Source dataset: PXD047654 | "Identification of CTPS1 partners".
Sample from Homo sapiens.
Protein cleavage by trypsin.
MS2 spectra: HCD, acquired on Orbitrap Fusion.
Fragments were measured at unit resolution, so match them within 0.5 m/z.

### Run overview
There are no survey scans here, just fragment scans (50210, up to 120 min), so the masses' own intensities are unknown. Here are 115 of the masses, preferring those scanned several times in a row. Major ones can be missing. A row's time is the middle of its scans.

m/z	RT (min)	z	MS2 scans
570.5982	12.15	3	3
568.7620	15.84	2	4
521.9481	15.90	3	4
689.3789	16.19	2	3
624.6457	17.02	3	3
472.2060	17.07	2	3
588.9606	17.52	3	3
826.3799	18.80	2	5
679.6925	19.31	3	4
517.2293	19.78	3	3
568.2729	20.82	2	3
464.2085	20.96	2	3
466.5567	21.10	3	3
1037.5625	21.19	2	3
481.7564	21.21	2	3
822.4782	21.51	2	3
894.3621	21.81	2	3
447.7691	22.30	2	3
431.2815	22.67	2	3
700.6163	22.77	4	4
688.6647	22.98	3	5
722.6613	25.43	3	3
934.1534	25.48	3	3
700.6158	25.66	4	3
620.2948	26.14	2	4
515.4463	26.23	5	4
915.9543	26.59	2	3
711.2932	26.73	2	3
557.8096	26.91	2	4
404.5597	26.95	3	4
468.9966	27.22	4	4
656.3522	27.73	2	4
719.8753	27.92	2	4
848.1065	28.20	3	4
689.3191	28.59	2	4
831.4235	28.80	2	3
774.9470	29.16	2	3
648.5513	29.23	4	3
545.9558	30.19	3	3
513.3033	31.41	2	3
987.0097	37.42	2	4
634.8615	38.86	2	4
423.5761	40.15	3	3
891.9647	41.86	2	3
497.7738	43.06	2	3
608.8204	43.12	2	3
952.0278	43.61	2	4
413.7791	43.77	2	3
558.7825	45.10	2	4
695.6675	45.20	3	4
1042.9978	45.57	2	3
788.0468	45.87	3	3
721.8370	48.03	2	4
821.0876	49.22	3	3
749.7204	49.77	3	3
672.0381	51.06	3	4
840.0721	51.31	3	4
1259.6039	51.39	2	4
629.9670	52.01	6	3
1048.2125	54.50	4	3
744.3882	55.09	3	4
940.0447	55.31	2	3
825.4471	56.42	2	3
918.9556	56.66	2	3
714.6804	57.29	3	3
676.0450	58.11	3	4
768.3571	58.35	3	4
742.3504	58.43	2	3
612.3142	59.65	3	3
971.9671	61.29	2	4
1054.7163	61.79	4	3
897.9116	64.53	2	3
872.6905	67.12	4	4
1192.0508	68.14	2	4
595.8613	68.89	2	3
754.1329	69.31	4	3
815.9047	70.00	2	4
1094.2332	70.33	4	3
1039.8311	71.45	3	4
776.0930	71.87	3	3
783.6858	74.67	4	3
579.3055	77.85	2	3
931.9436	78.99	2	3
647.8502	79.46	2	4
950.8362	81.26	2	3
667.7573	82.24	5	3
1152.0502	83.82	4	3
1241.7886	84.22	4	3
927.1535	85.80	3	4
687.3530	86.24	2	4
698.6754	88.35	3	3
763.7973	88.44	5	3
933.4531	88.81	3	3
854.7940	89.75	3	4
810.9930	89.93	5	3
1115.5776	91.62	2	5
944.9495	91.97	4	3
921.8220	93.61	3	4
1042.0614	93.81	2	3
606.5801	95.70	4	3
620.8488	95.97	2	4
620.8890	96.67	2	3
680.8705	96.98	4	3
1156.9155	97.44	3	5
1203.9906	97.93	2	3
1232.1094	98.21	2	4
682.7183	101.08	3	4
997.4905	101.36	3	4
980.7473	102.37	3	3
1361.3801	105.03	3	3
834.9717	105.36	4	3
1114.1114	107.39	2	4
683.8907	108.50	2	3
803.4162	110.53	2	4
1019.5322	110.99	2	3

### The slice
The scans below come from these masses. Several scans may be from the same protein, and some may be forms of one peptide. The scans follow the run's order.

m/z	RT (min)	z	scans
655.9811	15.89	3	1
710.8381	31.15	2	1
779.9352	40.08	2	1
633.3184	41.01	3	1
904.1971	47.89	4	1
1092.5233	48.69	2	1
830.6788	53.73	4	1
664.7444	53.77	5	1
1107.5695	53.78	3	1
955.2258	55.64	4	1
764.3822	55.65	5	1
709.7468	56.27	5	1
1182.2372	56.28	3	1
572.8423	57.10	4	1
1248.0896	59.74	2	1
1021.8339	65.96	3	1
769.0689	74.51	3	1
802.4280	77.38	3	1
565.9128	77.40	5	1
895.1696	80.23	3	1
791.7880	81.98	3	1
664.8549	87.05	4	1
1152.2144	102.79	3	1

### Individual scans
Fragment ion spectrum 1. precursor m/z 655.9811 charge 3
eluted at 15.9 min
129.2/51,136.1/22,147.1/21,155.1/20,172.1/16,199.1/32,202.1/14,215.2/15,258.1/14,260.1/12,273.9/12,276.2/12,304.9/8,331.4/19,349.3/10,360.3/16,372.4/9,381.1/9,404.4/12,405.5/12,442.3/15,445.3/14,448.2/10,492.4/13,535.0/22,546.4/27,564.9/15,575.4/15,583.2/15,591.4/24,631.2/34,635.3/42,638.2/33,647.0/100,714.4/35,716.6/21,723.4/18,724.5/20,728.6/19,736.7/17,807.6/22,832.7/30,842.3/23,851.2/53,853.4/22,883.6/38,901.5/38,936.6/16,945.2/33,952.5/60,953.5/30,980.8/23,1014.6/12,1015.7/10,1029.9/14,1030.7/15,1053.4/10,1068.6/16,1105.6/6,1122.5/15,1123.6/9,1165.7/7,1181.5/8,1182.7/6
Assigned peaks: [(147.1, "y1"), (260.1, "y2"), (445.3, "y4"), (304.9, "y5++"), (723.4, "y6"), (952.5, "y8"), (1122.5, "y10"), (832.7, "y15++"), (202.1, "b2"), (546.4, "b5"), (273.9, "b5++"), (901.5, "b9"), (1014.6, "b10"), (564.9, "b11++"), (129.2, "y1-H2O"), (591.4, "y5-NH3"), (1105.6, "y10-NH3"), (442.3, "b9-H2O++"), (136.1, "immonium Y"), (953.5, "y8 13C"), (1015.7, "b10 13C"), (1123.6, "y10 13C")]
Peptide matches:
  NSTSRNPSGINDDYGQLK	99%

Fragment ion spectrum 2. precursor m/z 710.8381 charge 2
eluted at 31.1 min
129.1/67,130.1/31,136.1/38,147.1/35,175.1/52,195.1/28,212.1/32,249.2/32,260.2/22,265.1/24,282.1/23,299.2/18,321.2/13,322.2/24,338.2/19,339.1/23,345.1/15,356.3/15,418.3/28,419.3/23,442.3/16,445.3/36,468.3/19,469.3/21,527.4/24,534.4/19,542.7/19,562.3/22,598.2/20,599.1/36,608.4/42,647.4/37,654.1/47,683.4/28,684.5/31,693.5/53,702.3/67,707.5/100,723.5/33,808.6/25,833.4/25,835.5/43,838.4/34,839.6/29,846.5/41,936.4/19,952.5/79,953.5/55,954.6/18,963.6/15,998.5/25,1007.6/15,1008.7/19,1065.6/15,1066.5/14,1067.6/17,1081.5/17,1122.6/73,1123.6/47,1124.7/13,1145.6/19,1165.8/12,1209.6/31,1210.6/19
Relative to scan 1, this peptide measures about 545.26 Da lighter. Recurring here: that scan's y1, y2, y4, y6, y8 and y10. Moved by the same mass: scan 1's b9 to 356.3 (b4 here), b10 to 469.3 (b5 here).
Assigned peaks: [(147.1, "y1"), (260.2, "y2"), (445.3, "y4"), (608.4, "y5"), (723.5, "y6"), (838.4, "y7"), (952.5, "y8"), (1065.6, "y9"), (1122.6, "y10"), (1209.6, "y11"), (654.1, "y12++"), (212.1, "b2"), (299.2, "b3"), (356.3, "b4"), (469.3, "b5"), (129.1, "y1-H2O"), (195.1, "b2-NH3"), (282.1, "b3-NH3"), (338.2, "b4-H2O"), (339.1, "b4-NH3"), (136.1, "immonium Y"), (953.5, "y8 13C"), (1123.6, "y10 13C"), (1210.6, "y11 13C")]
Peptide matches:
  NPSGINDDYGQLK	99%

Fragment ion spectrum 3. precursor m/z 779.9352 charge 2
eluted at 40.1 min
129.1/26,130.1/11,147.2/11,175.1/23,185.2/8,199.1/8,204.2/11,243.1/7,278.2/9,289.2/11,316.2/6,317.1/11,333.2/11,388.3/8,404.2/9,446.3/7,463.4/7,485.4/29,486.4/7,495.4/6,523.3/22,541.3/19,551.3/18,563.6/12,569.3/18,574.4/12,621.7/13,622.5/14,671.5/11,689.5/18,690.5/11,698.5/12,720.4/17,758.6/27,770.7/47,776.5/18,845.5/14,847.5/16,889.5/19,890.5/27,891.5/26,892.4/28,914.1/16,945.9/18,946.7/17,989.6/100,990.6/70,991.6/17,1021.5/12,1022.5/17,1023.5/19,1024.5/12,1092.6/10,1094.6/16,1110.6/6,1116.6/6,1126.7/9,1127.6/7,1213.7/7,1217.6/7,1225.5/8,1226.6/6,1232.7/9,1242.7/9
Assigned peaks: [(147.2, "y1"), (204.2, "y2"), (317.1, "y3"), (388.3, "y4"), (574.4, "y5"), (671.5, "y6"), (758.6, "y7"), (1116.6, "y10"), (1217.6, "y11"), (129.1, "y1-H2O"), (1213.7, "a11"), (770.7, "parent-H2O++")]
Peptide matches:
  KLVTTEQSPWALGK with an M+1 precursor	90%

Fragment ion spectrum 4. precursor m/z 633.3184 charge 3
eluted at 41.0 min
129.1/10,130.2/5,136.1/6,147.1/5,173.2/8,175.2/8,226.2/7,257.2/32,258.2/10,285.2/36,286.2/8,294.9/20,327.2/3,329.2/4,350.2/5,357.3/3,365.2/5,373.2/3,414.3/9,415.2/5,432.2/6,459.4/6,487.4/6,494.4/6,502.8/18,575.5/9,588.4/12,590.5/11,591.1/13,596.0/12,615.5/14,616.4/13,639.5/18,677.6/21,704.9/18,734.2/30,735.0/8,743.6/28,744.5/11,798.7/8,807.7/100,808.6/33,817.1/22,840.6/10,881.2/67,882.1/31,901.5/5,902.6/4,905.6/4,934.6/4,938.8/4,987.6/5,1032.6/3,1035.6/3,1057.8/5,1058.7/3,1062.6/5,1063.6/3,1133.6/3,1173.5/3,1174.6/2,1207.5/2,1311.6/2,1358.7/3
Assigned peaks: [(147.1, "y1"), (459.4, "y3"), (588.4, "y4"), (294.9, "y4++"), (502.8, "y8++"), (1133.6, "y9"), (596.0, "y10++"), (677.6, "y11++"), (734.2, "y12++"), (807.7, "y13++"), (881.2, "y14++"), (432.2, "b3"), (129.1, "y1-H2O"), (987.6, "y8-NH3"), (414.3, "b3-H2O"), (257.2, "a2"), (285.2, "b2 or y2-H2O"), (798.7, "b13++ or y13-H2O++"), (136.1, "immonium Y")]
Peptide matches:
  HFFLYGEFPGDERRK	99%

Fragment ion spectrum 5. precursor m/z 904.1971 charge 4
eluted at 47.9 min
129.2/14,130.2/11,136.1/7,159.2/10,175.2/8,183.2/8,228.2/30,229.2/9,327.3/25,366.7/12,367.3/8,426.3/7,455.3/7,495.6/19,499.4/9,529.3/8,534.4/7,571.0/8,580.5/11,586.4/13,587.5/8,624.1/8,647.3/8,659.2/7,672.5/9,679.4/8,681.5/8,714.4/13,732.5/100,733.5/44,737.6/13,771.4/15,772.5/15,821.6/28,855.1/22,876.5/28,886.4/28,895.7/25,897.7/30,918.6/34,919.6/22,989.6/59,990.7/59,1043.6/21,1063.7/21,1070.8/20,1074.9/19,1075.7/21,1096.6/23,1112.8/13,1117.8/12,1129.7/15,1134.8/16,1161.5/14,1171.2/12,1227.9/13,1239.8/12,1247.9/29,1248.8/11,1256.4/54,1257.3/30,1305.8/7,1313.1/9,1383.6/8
Assigned peaks: [(534.4, "y4"), (732.5, "y6"), (918.6, "y8"), (989.6, "y9"), (580.5, "y11++"), (1070.8, "y19++"), (228.2, "b2"), (327.3, "b3"), (426.3, "b4"), (624.1, "b11++"), (737.6, "b13++"), (876.5, "b15++"), (990.7, "b17++"), (1227.9, "b21++"), (1256.4, "b22++"), (1313.1, "b23++"), (129.2, "y1-H2O"), (714.4, "y19+++ or y6-H2O"), (1112.8, "b19++ or b30+++"), (136.1, "immonium Y"), (733.5, "y6 13C")]
Peptide matches:
  INVVNNHQAKQNLYDLDEDDDGIASVPTKQMK with an M+1 precursor	98%

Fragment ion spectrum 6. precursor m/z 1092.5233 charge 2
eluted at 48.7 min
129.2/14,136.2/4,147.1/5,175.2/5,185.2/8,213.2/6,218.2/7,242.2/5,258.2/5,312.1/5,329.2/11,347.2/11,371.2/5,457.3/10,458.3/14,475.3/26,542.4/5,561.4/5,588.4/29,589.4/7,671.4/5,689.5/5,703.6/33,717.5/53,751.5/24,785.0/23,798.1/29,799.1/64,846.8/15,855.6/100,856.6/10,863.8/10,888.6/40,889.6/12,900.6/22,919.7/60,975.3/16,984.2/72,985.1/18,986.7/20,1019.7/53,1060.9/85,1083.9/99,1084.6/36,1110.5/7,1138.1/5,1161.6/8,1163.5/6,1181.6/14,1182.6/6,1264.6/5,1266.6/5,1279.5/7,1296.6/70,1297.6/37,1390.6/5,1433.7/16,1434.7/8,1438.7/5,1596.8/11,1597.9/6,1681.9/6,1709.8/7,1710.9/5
Assigned peaks: [(147.1, "y1"), (218.2, "y2"), (347.2, "y3"), (588.4, "y5"), (751.5, "y6"), (888.6, "y7"), (1161.6, "y10"), (1438.7, "y12"), (798.1, "y13++"), (986.7, "y16++"), (213.2, "b2"), (1110.5, "b9"), (1181.6, "b10"), (1296.6, "b11"), (1433.7, "b12"), (717.5, "b12++"), (1596.8, "b13"), (799.1, "b13++"), (919.7, "b15++"), (984.2, "b16++"), (1019.7, "b17++"), (129.2, "y1-H2O"), (329.2, "y3-H2O"), (1163.5, "b10-H2O"), (1279.5, "b11-NH3"), (185.2, "a2"), (1681.9, "a14"), (457.3, "b4-H2O or y4-H2O"), (458.3, "y4-NH3 or b4-NH3"), (475.3, "y4 or b4"), (855.6, "y14++ or b14++"), (1083.9, "parent-H2O++"), (136.2, "immonium Y"), (589.4, "y5 13C"), (889.6, "y7 13C"), (1182.6, "b10 13C"), (1297.6, "b11 13C"), (1434.7, "b12 13C"), (1597.9, "b13 13C")]
Peptide matches:
  LVFDDRNYSADHYLQEAK	99%

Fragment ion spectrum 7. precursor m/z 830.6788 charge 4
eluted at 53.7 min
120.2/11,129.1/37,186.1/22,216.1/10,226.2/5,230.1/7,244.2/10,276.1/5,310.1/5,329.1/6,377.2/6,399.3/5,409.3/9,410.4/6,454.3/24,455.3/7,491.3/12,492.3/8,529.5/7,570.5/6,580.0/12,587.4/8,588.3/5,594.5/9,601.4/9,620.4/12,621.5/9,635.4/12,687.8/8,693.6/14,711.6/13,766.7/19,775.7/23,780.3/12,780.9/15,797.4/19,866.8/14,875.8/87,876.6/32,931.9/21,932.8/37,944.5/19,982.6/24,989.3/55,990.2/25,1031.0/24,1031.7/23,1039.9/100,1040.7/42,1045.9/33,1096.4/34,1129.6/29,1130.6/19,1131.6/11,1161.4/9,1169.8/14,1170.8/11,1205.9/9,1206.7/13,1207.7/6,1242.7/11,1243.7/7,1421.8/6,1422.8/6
Assigned peaks: [(276.1, "y2"), (491.3, "y4"), (620.4, "y5"), (1206.7, "y10"), (1421.8, "y12"), (711.6, "y12++"), (775.7, "y13++"), (875.8, "y15++"), (931.9, "y16++"), (989.3, "y17++"), (1039.9, "y18++"), (693.6, "y18+++"), (1096.4, "y19++"), (1169.8, "y20++"), (780.3, "y20+++"), (1045.9, "y28+++"), (186.1, "b2"), (594.5, "b6"), (982.6, "b10"), (1129.6, "b11"), (1242.7, "b12"), (129.1, "y1-H2O"), (120.2, "immonium F"), (1130.6, "b11 13C"), (1207.7, "y10 13C"), (1243.7, "b12 13C"), (1422.8, "y12 13C")]
Peptide matches:
  GKPPDVSTEAFLTNLSIQSKQEETVESKEK	99%

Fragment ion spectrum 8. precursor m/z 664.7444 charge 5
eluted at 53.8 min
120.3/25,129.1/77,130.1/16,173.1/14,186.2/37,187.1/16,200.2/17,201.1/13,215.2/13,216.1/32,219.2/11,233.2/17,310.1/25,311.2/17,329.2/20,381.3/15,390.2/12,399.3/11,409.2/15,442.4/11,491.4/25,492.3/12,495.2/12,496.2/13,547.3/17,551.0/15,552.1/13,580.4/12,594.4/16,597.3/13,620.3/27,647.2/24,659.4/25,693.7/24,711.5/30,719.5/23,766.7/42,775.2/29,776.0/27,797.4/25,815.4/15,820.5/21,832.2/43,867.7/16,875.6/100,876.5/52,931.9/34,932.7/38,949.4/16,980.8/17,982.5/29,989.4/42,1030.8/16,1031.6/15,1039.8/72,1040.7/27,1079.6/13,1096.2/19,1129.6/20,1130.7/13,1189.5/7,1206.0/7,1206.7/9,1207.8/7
Same neutral mass as scan 7, in a different charge state and at about the same time. Recurring here: that scan's y10, y12++, y15++, y16++, y17++, y18++, y18+++ and y19++.
Assigned peaks: [(491.4, "y4"), (620.3, "y5"), (719.5, "y6"), (820.5, "y7"), (949.4, "y8"), (1206.7, "y10"), (711.5, "y12++"), (832.2, "y14++"), (875.6, "y15++"), (931.9, "y16++"), (989.4, "y17++"), (1039.8, "y18++"), (693.7, "y18+++"), (1096.2, "y19++"), (186.2, "b2"), (495.2, "b5"), (594.4, "b6"), (982.5, "b10"), (1129.6, "b11"), (129.1, "y1-H2O"), (1189.5, "y10-NH3"), (120.3, "immonium F"), (1130.7, "b11 13C"), (1207.8, "y10 13C")]
Peptide matches:
  GKPPDVSTEAFLTNLSIQSKQEETVESKEK	99%

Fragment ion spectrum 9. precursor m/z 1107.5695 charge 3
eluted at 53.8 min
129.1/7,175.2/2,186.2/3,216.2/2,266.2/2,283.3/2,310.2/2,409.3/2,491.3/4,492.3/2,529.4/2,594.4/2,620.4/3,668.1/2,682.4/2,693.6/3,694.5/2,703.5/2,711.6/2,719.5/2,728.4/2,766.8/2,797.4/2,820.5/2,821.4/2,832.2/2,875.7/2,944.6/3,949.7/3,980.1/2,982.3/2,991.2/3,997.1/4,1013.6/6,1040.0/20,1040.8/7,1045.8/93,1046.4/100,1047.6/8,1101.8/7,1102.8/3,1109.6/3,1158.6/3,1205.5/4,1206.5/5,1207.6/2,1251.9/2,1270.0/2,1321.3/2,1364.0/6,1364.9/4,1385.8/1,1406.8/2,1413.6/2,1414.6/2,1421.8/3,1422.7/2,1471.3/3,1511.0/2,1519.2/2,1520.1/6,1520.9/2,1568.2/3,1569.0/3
Assigned peaks: [(491.3, "y4"), (620.4, "y5"), (820.5, "y7"), (949.7, "y8"), (1206.5, "y10"), (1421.8, "y12"), (711.6, "y12++"), (875.7, "y15++"), (1045.8, "y28+++"), (186.2, "b2"), (594.4, "b6"), (129.1, "y1-H2O"), (266.2, "b3-NH3"), (1207.6, "y10 13C"), (1422.7, "y12 13C")]
Peptide matches:
  GKPPDVSTEAFLTNLSIQSKQEETVESKEK with an M+1 precursor	80%
  GKPPDVSTEAFLTN(+0.98)LSIQSKQEETVESKEK	10%

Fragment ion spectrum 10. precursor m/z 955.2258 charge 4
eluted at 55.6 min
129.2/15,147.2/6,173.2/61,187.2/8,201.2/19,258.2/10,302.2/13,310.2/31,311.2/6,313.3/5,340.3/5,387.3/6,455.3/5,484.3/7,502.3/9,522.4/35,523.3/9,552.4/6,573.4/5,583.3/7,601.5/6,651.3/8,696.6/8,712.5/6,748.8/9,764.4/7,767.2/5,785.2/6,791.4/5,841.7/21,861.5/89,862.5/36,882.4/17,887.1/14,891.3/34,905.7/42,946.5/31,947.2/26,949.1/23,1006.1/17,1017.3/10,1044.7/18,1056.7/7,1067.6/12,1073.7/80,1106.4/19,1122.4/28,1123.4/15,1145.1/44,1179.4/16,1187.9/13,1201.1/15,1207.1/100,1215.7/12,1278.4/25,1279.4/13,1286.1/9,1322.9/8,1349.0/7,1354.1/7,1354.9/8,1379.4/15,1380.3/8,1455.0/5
Assigned peaks: [(147.2, "y1"), (310.2, "y2"), (522.4, "y4"), (651.3, "y5"), (861.5, "y7"), (887.1, "y16++"), (1017.3, "y18++"), (1073.7, "y19++"), (1122.4, "y20++"), (748.8, "y20+++"), (1278.4, "y23++"), (1006.1, "y28+++"), (1106.4, "y31+++"), (1145.1, "y32+++"), (1187.9, "y33+++"), (201.2, "b2"), (258.2, "b3"), (387.3, "b4"), (502.3, "b5"), (601.5, "b6"), (1354.1, "b27++"), (949.1, "b28+++"), (129.2, "y1-H2O"), (484.3, "b5-H2O"), (583.3, "b6-H2O"), (173.2, "a2"), (573.4, "a6"), (523.3, "y4 13C"), (862.5, "y7 13C")]
Peptide matches:
  SLGEDVSDSGTSKPSKPLLFSSASSQNHIPIEPDYK	99%

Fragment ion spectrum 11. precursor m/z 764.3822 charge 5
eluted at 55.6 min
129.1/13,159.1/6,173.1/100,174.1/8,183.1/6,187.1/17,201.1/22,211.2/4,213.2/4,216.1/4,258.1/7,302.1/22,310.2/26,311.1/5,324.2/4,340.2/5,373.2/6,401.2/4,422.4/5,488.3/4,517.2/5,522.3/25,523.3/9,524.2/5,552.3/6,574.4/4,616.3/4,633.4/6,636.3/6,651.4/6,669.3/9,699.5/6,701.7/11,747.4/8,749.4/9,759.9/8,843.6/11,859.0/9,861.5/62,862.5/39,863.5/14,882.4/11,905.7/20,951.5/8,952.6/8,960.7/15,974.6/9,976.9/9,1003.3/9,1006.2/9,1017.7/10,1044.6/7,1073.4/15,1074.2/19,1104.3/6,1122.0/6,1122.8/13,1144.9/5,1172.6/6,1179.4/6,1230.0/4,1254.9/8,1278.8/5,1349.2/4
The same neutral mass as scan 10, in a different charge state and at about the same time. Recurring here: that scan's b2, b3, y2, y4, y5, y7, y20++ and y28+++.
Assigned peaks: [(310.2, "y2"), (213.2, "y3++"), (522.3, "y4"), (651.4, "y5"), (861.5, "y7"), (974.6, "y8"), (843.6, "y15++"), (960.7, "y17++"), (1122.0, "y20++"), (976.9, "y27+++"), (1006.2, "y28+++"), (201.1, "b2"), (258.1, "b3"), (129.1, "y1-H2O"), (633.4, "y5-H2O"), (747.4, "y6-NH3"), (183.1, "b2-H2O"), (173.1, "a2"), (1073.4, "y19++ or y30+++"), (523.3, "y4 13C"), (862.5, "y7 13C")]
Peptide matches:
  SLGEDVSDSGTSKPSKPLLFSSASSQNHIPIEPDYK	90%

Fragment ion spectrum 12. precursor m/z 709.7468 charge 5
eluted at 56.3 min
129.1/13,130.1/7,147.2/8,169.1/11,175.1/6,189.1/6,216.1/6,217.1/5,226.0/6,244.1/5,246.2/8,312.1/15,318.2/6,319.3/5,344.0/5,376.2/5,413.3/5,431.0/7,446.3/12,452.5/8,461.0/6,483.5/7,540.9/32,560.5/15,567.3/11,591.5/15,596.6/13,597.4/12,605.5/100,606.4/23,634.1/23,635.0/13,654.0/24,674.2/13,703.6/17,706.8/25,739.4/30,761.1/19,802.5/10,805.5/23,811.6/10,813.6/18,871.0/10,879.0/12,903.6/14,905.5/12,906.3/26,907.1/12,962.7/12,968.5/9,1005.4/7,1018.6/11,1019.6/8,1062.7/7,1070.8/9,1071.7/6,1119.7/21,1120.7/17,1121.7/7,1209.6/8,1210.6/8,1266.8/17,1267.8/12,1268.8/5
Assigned peaks: [(147.2, "y1"), (246.2, "y2"), (446.3, "y4"), (802.5, "y7"), (903.6, "y8"), (452.5, "y8++"), (1018.6, "y9"), (1119.7, "y10"), (560.5, "y10++"), (1266.8, "y11"), (634.1, "y11++"), (905.5, "y16++"), (962.7, "y17++"), (1070.8, "y19++"), (540.9, "b9++"), (1209.6, "b10"), (605.5, "b10++"), (654.0, "b11++"), (703.6, "b12++"), (761.1, "b13++"), (811.6, "b14++"), (129.1, "y1-H2O"), (226.0, "b2-NH3"), (1019.6, "y9 13C"), (1120.7, "y10 13C"), (1210.6, "b10 13C"), (1267.8, "y11 13C")]
Peptide matches:
  NKEQHLSENEPVDTNSDNNLFTDTDLKSIVK	99%

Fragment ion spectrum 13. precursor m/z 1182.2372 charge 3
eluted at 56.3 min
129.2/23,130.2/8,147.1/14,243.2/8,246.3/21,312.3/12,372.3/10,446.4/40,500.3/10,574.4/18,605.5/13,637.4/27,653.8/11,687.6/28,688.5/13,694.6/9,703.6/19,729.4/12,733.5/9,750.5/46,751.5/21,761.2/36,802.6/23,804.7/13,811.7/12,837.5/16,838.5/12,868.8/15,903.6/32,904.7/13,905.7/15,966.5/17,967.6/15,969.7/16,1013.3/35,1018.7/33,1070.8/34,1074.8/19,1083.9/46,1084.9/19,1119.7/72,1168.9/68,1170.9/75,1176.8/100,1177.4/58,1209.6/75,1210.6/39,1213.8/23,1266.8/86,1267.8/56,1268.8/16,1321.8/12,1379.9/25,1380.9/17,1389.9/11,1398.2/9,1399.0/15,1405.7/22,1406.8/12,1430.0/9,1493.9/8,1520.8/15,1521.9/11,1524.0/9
Same neutral mass as scan 12, at another charge and at about the same time. Shared peaks include scan 12's y4, y7, y8, y9, y10, y11, y16++ and y19++.
Assigned peaks: [(147.1, "y1"), (246.3, "y2"), (446.4, "y4"), (574.4, "y5"), (687.6, "y6"), (802.6, "y7"), (903.6, "y8"), (1018.7, "y9"), (1119.7, "y10"), (1266.8, "y11"), (1379.9, "y12"), (1493.9, "y13"), (804.7, "y14++"), (905.7, "y16++"), (1013.3, "y18++"), (1070.8, "y19++"), (1168.9, "y21++"), (1398.2, "y25++"), (243.2, "b2"), (372.3, "b3"), (500.3, "b4"), (637.4, "b5"), (750.5, "b6"), (837.5, "b7"), (966.5, "b8"), (1209.6, "b10"), (605.5, "b10++"), (1405.7, "b12"), (703.6, "b12++"), (1520.8, "b13"), (761.2, "b13++"), (811.7, "b14++"), (868.8, "b15++"), (969.7, "b17++"), (1083.9, "b19++"), (1213.8, "b21++"), (1321.8, "b23++"), (1430.0, "b25++"), (129.2, "y1-H2O"), (733.5, "b6-NH3"), (688.5, "y6 13C"), (751.5, "b6 13C"), (904.7, "y8 13C"), (1210.6, "b10 13C"), (1267.8, "y11 13C"), (1380.9, "y12 13C"), (1406.8, "b12 13C"), (1521.9, "b13 13C")]
Peptide matches:
  NKEQHLSENEPVDTNSDNNLFTDTDLKSIVK	99%

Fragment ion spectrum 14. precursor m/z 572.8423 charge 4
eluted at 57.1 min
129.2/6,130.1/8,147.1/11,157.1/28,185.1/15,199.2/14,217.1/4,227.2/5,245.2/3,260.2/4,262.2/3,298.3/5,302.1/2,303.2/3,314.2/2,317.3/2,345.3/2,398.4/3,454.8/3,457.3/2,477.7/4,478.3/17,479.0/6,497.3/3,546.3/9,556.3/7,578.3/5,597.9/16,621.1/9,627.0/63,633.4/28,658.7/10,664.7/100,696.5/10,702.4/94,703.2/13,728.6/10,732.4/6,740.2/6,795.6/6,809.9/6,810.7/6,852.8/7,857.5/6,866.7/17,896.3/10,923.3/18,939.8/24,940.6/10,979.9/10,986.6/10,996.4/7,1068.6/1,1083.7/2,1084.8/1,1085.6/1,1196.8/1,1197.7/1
Assigned peaks: [(147.1, "y1"), (260.2, "y2"), (795.6, "y6"), (398.4, "y6++"), (454.8, "y7++"), (896.3, "y15++"), (939.8, "y16++"), (996.4, "y17++"), (664.7, "y17+++"), (702.4, "y18+++"), (185.1, "b2"), (298.3, "b3"), (696.5, "b7"), (852.8, "b8"), (129.2, "y1-H2O"), (130.1, "y1-NH3"), (157.1, "a2"), (597.9, "y10++ or y15+++"), (627.0, "b12++ or y16+++"), (658.7, "y5 or y17-H2O+++")]
Peptide matches:
  ALIISPTRELASQIHRELIK	99%

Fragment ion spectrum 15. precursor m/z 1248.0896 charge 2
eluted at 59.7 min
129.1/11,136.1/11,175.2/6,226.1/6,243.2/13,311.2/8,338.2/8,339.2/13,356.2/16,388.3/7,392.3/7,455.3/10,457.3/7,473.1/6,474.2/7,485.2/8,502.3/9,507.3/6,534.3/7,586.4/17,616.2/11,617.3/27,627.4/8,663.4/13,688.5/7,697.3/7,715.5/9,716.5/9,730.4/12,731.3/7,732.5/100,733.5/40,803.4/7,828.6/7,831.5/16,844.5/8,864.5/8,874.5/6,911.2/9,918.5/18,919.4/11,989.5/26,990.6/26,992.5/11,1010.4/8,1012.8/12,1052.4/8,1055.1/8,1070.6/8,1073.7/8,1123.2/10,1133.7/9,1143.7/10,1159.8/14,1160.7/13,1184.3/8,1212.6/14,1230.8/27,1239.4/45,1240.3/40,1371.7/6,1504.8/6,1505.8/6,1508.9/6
Assigned peaks: [(534.3, "y4"), (732.5, "y6"), (831.5, "y7"), (918.5, "y8"), (1159.8, "y11"), (1504.8, "y14"), (1070.6, "y19++"), (1184.3, "y21++"), (243.2, "b2"), (356.2, "b3"), (129.1, "y1-H2O"), (388.3, "y3-H2O"), (715.5, "y6-NH3"), (1371.7, "y13-H2O"), (226.1, "b2-NH3"), (338.2, "b3-H2O"), (339.2, "b3-NH3"), (502.3, "b4-NH3"), (616.2, "b5-H2O"), (617.3, "b5-NH3"), (730.4, "b6-NH3"), (844.5, "b7-H2O"), (1239.4, "parent-H2O++"), (136.1, "immonium Y"), (731.3, "b6-NH3 13C"), (733.5, "y6 13C"), (919.4, "y8 13C"), (1160.7, "y11 13C"), (1505.8, "y14 13C")]
Peptide matches:
  QNLYDLDEDDDGIASVPTKQMK	99%

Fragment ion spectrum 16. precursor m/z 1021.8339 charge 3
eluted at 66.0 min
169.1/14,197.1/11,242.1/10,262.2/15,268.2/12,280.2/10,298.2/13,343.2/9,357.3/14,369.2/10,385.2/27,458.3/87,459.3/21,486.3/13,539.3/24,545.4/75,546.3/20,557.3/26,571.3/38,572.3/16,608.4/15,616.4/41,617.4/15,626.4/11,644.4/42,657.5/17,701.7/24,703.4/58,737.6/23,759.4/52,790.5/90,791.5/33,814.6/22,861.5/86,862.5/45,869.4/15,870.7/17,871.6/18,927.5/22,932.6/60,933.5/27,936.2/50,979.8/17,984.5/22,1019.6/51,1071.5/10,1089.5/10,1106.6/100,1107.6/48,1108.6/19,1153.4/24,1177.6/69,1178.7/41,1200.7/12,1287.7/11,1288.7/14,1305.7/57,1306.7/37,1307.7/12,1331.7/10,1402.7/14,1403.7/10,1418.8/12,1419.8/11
Assigned peaks: [(262.2, "y2"), (458.3, "y4"), (545.4, "y5"), (616.4, "y6"), (703.4, "y7"), (790.5, "y8"), (861.5, "y9"), (932.6, "y10"), (1019.6, "y11"), (1106.6, "y12"), (1177.6, "y13"), (1305.7, "y14"), (1418.8, "y15"), (1153.4, "y25++"), (385.2, "b4"), (486.3, "b5"), (557.3, "b6"), (644.4, "b7"), (759.4, "b8"), (927.5, "b10"), (984.5, "b11"), (1331.7, "b14"), (1402.7, "b15"), (737.6, "b16++"), (979.8, "b21++"), (1089.5, "y12-NH3"), (1287.7, "y14-H2O"), (1288.7, "y14-NH3"), (268.2, "b3-H2O"), (539.3, "b6-H2O"), (626.4, "b7-H2O"), (814.6, "b18-H2O++"), (357.3, "a4"), (459.3, "y4 13C"), (546.3, "y5 13C"), (617.4, "y6 13C"), (791.5, "y8 13C"), (862.5, "y9 13C"), (933.5, "y10 13C"), (1107.6, "y12 13C"), (1178.7, "y13 13C"), (1306.7, "y14 13C"), (1403.7, "b15 13C"), (1419.8, "y15 13C")]
Peptide matches:
  TSPVTASDPAGPSYAAATLQASSAASSASPVSR	99%

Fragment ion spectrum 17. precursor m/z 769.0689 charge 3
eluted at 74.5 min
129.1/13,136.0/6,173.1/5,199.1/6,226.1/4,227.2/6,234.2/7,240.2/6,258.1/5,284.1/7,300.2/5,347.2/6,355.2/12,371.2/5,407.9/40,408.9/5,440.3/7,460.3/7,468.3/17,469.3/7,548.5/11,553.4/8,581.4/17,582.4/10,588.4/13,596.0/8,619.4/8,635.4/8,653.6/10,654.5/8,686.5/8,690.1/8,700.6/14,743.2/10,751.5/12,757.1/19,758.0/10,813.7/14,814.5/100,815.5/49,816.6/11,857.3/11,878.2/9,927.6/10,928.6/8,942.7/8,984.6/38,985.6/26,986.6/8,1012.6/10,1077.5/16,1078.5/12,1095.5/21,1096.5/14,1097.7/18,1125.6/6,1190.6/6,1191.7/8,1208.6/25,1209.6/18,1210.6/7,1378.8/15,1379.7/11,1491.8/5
Assigned peaks: [(234.2, "y2"), (347.2, "y3"), (460.3, "y4"), (588.4, "y6"), (814.5, "y8"), (407.9, "y8++"), (927.6, "y9"), (984.6, "y10"), (1097.7, "y11"), (258.1, "b2"), (635.4, "b5"), (1095.5, "b10"), (548.5, "b10++"), (1208.6, "b11"), (1378.8, "b13"), (690.1, "b13++"), (1491.8, "b14"), (240.2, "b2-H2O"), (1077.5, "b10-H2O"), (1190.6, "b11-H2O"), (596.0, "b11-H2O++"), (815.5, "y8 13C"), (985.6, "y10 13C"), (1096.5, "b10 13C"), (1209.6, "b11 13C"), (1379.7, "b13 13C")]
Peptide matches:
  KEFETSNGDSLLGLPEGALISK	99%

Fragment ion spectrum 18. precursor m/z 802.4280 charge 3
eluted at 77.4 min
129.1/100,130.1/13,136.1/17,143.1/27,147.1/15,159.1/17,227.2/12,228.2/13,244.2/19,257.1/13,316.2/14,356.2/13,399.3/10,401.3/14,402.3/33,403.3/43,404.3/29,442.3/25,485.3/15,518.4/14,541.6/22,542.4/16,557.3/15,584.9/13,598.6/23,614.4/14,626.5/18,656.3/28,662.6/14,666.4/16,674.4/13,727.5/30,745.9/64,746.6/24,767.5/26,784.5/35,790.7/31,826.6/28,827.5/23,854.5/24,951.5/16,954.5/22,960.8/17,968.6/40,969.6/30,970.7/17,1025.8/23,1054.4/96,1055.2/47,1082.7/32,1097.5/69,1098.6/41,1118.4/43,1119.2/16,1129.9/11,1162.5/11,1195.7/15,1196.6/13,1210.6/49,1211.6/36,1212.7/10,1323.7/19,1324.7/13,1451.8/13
Assigned peaks: [(147.1, "y1"), (666.4, "y5"), (767.5, "y6"), (854.5, "y7"), (968.6, "y8"), (1097.5, "y9"), (1210.6, "y10"), (1323.7, "y11"), (662.6, "y11++"), (442.3, "y11+++"), (1451.8, "y12"), (790.7, "y13++"), (1025.8, "y17++"), (1054.4, "y18++"), (1118.4, "y19++"), (745.9, "y19+++"), (356.2, "b4"), (485.3, "b5"), (614.4, "b6"), (727.5, "b7"), (826.6, "b8"), (954.5, "b9"), (1082.7, "b10"), (1195.7, "b11"), (598.6, "b11++"), (129.1, "y1-H2O"), (244.2, "y2-H2O"), (401.3, "y3-NH3"), (951.5, "y8-NH3"), (143.1, "a2"), (969.6, "y8 13C"), (1098.6, "y9 13C"), (1196.6, "b11 13C"), (1211.6, "y10 13C"), (1324.7, "y11 13C")]
Peptide matches:
  GIKGEEIVQQLIENSTTFRDK	99%

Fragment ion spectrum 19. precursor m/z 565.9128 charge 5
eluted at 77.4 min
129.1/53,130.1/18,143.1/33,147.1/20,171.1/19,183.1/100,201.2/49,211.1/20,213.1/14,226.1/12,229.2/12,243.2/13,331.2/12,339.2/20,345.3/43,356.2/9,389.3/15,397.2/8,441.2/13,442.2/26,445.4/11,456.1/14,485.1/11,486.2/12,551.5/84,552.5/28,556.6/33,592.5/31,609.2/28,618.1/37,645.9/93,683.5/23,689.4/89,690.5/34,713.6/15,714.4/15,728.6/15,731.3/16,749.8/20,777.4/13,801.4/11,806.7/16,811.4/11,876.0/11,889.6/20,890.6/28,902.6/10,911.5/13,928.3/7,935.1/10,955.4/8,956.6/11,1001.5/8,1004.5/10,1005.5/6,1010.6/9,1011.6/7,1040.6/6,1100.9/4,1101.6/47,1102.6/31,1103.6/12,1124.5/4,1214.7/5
Assigned peaks: [(147.1, "y1"), (618.1, "y6"), (689.4, "y7"), (345.3, "y7++"), (749.8, "y15++"), (213.1, "b2"), (801.4, "b8"), (955.4, "b18++"), (129.1, "y1-H2O"), (690.5, "y7 13C")]
Peptide matches:
  VLTAVEMGM(+15.99)KNHEIVPGSLIASIASLK with an M+1 precursor	35%
  VLTAVEM(+15.99)GMKNHEIVPGSLIASIASLK with an M+1 precursor	30%
  VLTAVEMGMKNHEIVP(+15.99)GSLIASIASLK with an M+1 precursor	20%

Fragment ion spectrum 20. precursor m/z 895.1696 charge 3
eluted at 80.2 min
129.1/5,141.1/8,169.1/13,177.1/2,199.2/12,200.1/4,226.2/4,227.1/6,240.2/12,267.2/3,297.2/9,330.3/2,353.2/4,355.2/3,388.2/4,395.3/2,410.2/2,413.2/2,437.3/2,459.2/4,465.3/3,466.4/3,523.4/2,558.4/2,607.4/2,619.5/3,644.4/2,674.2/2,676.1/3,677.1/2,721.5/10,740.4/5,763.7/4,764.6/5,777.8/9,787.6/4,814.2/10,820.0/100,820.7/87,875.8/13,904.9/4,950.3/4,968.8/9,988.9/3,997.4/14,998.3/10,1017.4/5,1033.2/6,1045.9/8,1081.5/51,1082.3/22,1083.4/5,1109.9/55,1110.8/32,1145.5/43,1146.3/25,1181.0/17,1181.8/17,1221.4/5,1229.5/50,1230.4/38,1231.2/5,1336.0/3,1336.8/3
Assigned peaks: [(459.2, "y4"), (558.4, "y5"), (721.5, "y6"), (875.8, "y15++"), (968.8, "y17++"), (997.4, "y18++"), (1081.5, "y20++"), (1109.9, "y21++"), (1145.5, "y22++"), (1181.0, "y23++"), (1229.5, "y24++"), (820.0, "y24+++"), (227.1, "b2"), (395.3, "b4"), (466.4, "b5"), (523.4, "b6"), (676.1, "b14++"), (129.1, "y1-H2O"), (199.2, "a2"), (814.2, "y24-H2O+++ or y24-NH3+++")]
Peptide matches:
  LLPAAGPAGGEPYRLLTGVEYVVGRK	90%

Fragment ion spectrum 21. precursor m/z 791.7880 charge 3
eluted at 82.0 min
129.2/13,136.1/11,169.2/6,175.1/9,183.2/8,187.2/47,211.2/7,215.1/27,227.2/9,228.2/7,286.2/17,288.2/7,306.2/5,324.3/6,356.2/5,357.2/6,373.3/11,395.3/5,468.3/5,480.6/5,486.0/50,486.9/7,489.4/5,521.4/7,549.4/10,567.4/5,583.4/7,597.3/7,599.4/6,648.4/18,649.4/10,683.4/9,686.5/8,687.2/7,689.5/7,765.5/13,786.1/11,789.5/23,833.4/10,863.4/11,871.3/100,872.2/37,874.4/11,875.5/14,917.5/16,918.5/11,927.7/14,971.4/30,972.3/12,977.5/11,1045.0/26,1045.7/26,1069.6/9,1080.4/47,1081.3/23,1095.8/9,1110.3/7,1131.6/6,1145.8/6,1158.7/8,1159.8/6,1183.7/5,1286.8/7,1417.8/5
Assigned peaks: [(175.1, "y1"), (789.5, "y7"), (395.3, "y7++"), (917.5, "y8"), (1045.7, "y9"), (1158.7, "y10"), (1286.8, "y11"), (1417.8, "y12"), (871.3, "y15++"), (927.7, "y16++"), (971.4, "y17++"), (1045.0, "y18++"), (1080.4, "y19++"), (215.1, "b2"), (286.2, "b3"), (1069.6, "b10-H2O"), (599.4, "b11-H2O++"), (187.2, "a2"), (786.1, "parent-H2O+++"), (918.5, "y8 13C"), (1159.8, "y10 13C")]
Peptide matches:
  TLAFSIPILMQLKQPANKGFR	99%

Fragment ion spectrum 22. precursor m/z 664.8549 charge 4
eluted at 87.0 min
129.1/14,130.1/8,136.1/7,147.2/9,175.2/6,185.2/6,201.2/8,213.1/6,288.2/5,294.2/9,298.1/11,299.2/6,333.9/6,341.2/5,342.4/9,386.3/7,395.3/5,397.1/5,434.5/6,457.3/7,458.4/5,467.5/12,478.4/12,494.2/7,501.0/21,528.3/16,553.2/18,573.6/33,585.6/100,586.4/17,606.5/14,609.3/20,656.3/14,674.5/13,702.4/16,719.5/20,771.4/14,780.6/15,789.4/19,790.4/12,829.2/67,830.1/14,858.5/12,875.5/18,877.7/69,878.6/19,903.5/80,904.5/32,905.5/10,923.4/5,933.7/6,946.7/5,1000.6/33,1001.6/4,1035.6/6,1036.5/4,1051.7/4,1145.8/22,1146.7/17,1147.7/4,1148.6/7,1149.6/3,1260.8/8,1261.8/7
Assigned peaks: [(147.2, "y1"), (294.2, "y2"), (478.4, "y4"), (606.5, "y5"), (719.5, "y6"), (933.7, "y8"), (467.5, "y8++"), (1145.8, "y10"), (573.6, "y10++"), (1260.8, "y11"), (780.6, "y14++"), (829.2, "y15++"), (553.2, "y15+++"), (877.7, "y16++"), (457.3, "b4"), (528.3, "b5"), (702.4, "b7"), (789.4, "b8"), (395.3, "b8++"), (903.5, "b9"), (1000.6, "b10"), (501.0, "b10++"), (771.4, "b8-H2O"), (674.5, "a7"), (875.5, "a9"), (790.4, "b8 13C"), (904.5, "b9 13C"), (1001.6, "b10 13C"), (1146.7, "y10 13C"), (1261.8, "y11 13C")]
Peptide matches:
  RVNSASSSNPPAEVDPDTILKALFK	99%

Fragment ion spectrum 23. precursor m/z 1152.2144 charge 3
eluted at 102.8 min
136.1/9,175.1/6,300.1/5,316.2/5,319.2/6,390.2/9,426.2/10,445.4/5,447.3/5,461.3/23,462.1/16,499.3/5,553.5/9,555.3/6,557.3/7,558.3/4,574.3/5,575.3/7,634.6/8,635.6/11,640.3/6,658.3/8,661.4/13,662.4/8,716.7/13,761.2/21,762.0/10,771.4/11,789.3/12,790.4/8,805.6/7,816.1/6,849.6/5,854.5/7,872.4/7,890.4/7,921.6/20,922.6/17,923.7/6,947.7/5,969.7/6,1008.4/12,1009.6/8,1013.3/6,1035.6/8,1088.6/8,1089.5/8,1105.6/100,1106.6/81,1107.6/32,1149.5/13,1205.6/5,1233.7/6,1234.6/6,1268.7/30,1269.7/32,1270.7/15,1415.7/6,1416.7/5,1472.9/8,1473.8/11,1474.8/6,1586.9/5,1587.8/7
Assigned peaks: [(175.1, "y1"), (390.2, "y3"), (461.3, "y4"), (574.3, "y5"), (661.4, "y6"), (921.6, "y8"), (1008.4, "y9"), (1105.6, "y10"), (553.5, "y10++"), (1268.7, "y11"), (1415.7, "y12"), (1472.9, "y13"), (1586.9, "y14"), (316.2, "b3"), (575.3, "b6"), (789.3, "b8"), (890.4, "b9"), (1088.6, "y10-NH3"), (426.2, "b5-H2O"), (658.3, "b7-H2O"), (771.4, "b8-H2O"), (872.4, "b9-H2O"), (136.1, "immonium Y"), (790.4, "b8 13C"), (1009.6, "y9 13C"), (1106.6, "y10 13C"), (1416.7, "y12 13C"), (1587.8, "y14 13C")]
Peptide matches:
  EGEAGMTLTYDP(+15.99)TTAAIQNGFYPSPYSIATNR with an M+2 precursor	90%

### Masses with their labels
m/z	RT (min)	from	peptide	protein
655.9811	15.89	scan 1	NSTSRNPSGINDDYGQLK	NBN
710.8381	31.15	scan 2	NPSGINDDYGQLK	NBN
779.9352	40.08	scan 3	KLVTTEQSPWALGK with an M+1 precursor	NSD1
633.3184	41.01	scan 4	HFFLYGEFPGDERRK	XRCC1
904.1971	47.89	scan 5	INVVNNHQAKQNLYDLDEDDDGIASVPTKQMK with an M+1 precursor	POLDIP3
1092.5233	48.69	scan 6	LVFDDRNYSADHYLQEAK	AFF4
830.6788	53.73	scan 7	GKPPDVSTEAFLTNLSIQSKQEETVESKEK	PHF3
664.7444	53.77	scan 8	GKPPDVSTEAFLTNLSIQSKQEETVESKEK	PHF3
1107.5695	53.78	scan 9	GKPPDVSTEAFLTNLSIQSKQEETVESKEK with an M+1 precursor (uncertain)	PHF3
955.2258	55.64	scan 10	SLGEDVSDSGTSKPSKPLLFSSASSQNHIPIEPDYK	NSD1
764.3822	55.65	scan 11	SLGEDVSDSGTSKPSKPLLFSSASSQNHIPIEPDYK	NSD1
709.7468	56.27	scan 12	NKEQHLSENEPVDTNSDNNLFTDTDLKSIVK	NBN
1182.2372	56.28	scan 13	NKEQHLSENEPVDTNSDNNLFTDTDLKSIVK	NBN
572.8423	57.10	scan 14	ALIISPTRELASQIHRELIK	DDX52
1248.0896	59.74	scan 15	QNLYDLDEDDDGIASVPTKQMK	POLDIP3
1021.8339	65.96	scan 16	TSPVTASDPAGPSYAAATLQASSAASSASPVSR	XRCC1
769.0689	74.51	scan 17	KEFETSNGDSLLGLPEGALISK	NSD1
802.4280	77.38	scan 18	GIKGEEIVQQLIENSTTFRDK	TRMT6
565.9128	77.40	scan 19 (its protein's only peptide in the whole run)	VLTAVEMGM(+15.99)KNHEIVPGSLIASIASLK with an M+1 precursor (site uncertain)	RIOK2 (rests on one peptide)
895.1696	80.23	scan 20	LLPAAGPAGGEPYRLLTGVEYVVGRK	NBN
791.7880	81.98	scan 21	TLAFSIPILMQLKQPANKGFR	DDX52
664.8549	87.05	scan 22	RVNSASSSNPPAEVDPDTILKALFK	POLDIP3
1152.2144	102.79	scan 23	EGEAGMTLTYDP(+15.99)TTAAIQNGFYPSPYSIATNR with an M+2 precursor	a variant or close relative of RBMS1

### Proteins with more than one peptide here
- Scans 1, 2, 12, 13 and 20: 4 peptides of Nibrin (NBN, O60934). These scans cover residues 4-29, 503-533 and 666-683 of its 754 residues.
- Scans 3, 10, 11 and 17: 3 peptides of Histone-lysine N-methyltransferase, H3 lysine-36 specific (NSD1, Q96L73). These scans cover residues 580-601, 871-906 and 2616-2629 of its 2696 residues.
- Scans 4 and 16: 2 peptides of DNA repair protein XRCC1 (XRCC1, P18887). These scans cover residues 198-230 and 547-561 of its 633 residues.
- Scans 5, 15 and 22: 3 peptides of Polymerase delta-interacting protein 3 (POLDIP3, Q9BY77). These scans cover residues 169-200 and 380-404 of its 421 residues.
- Scans 14 and 21: 2 peptides of Probable ATP-dependent RNA helicase DDX52 (DDX52, Q9Y2R4). These scans cover residues 216-256 of its 599 residues.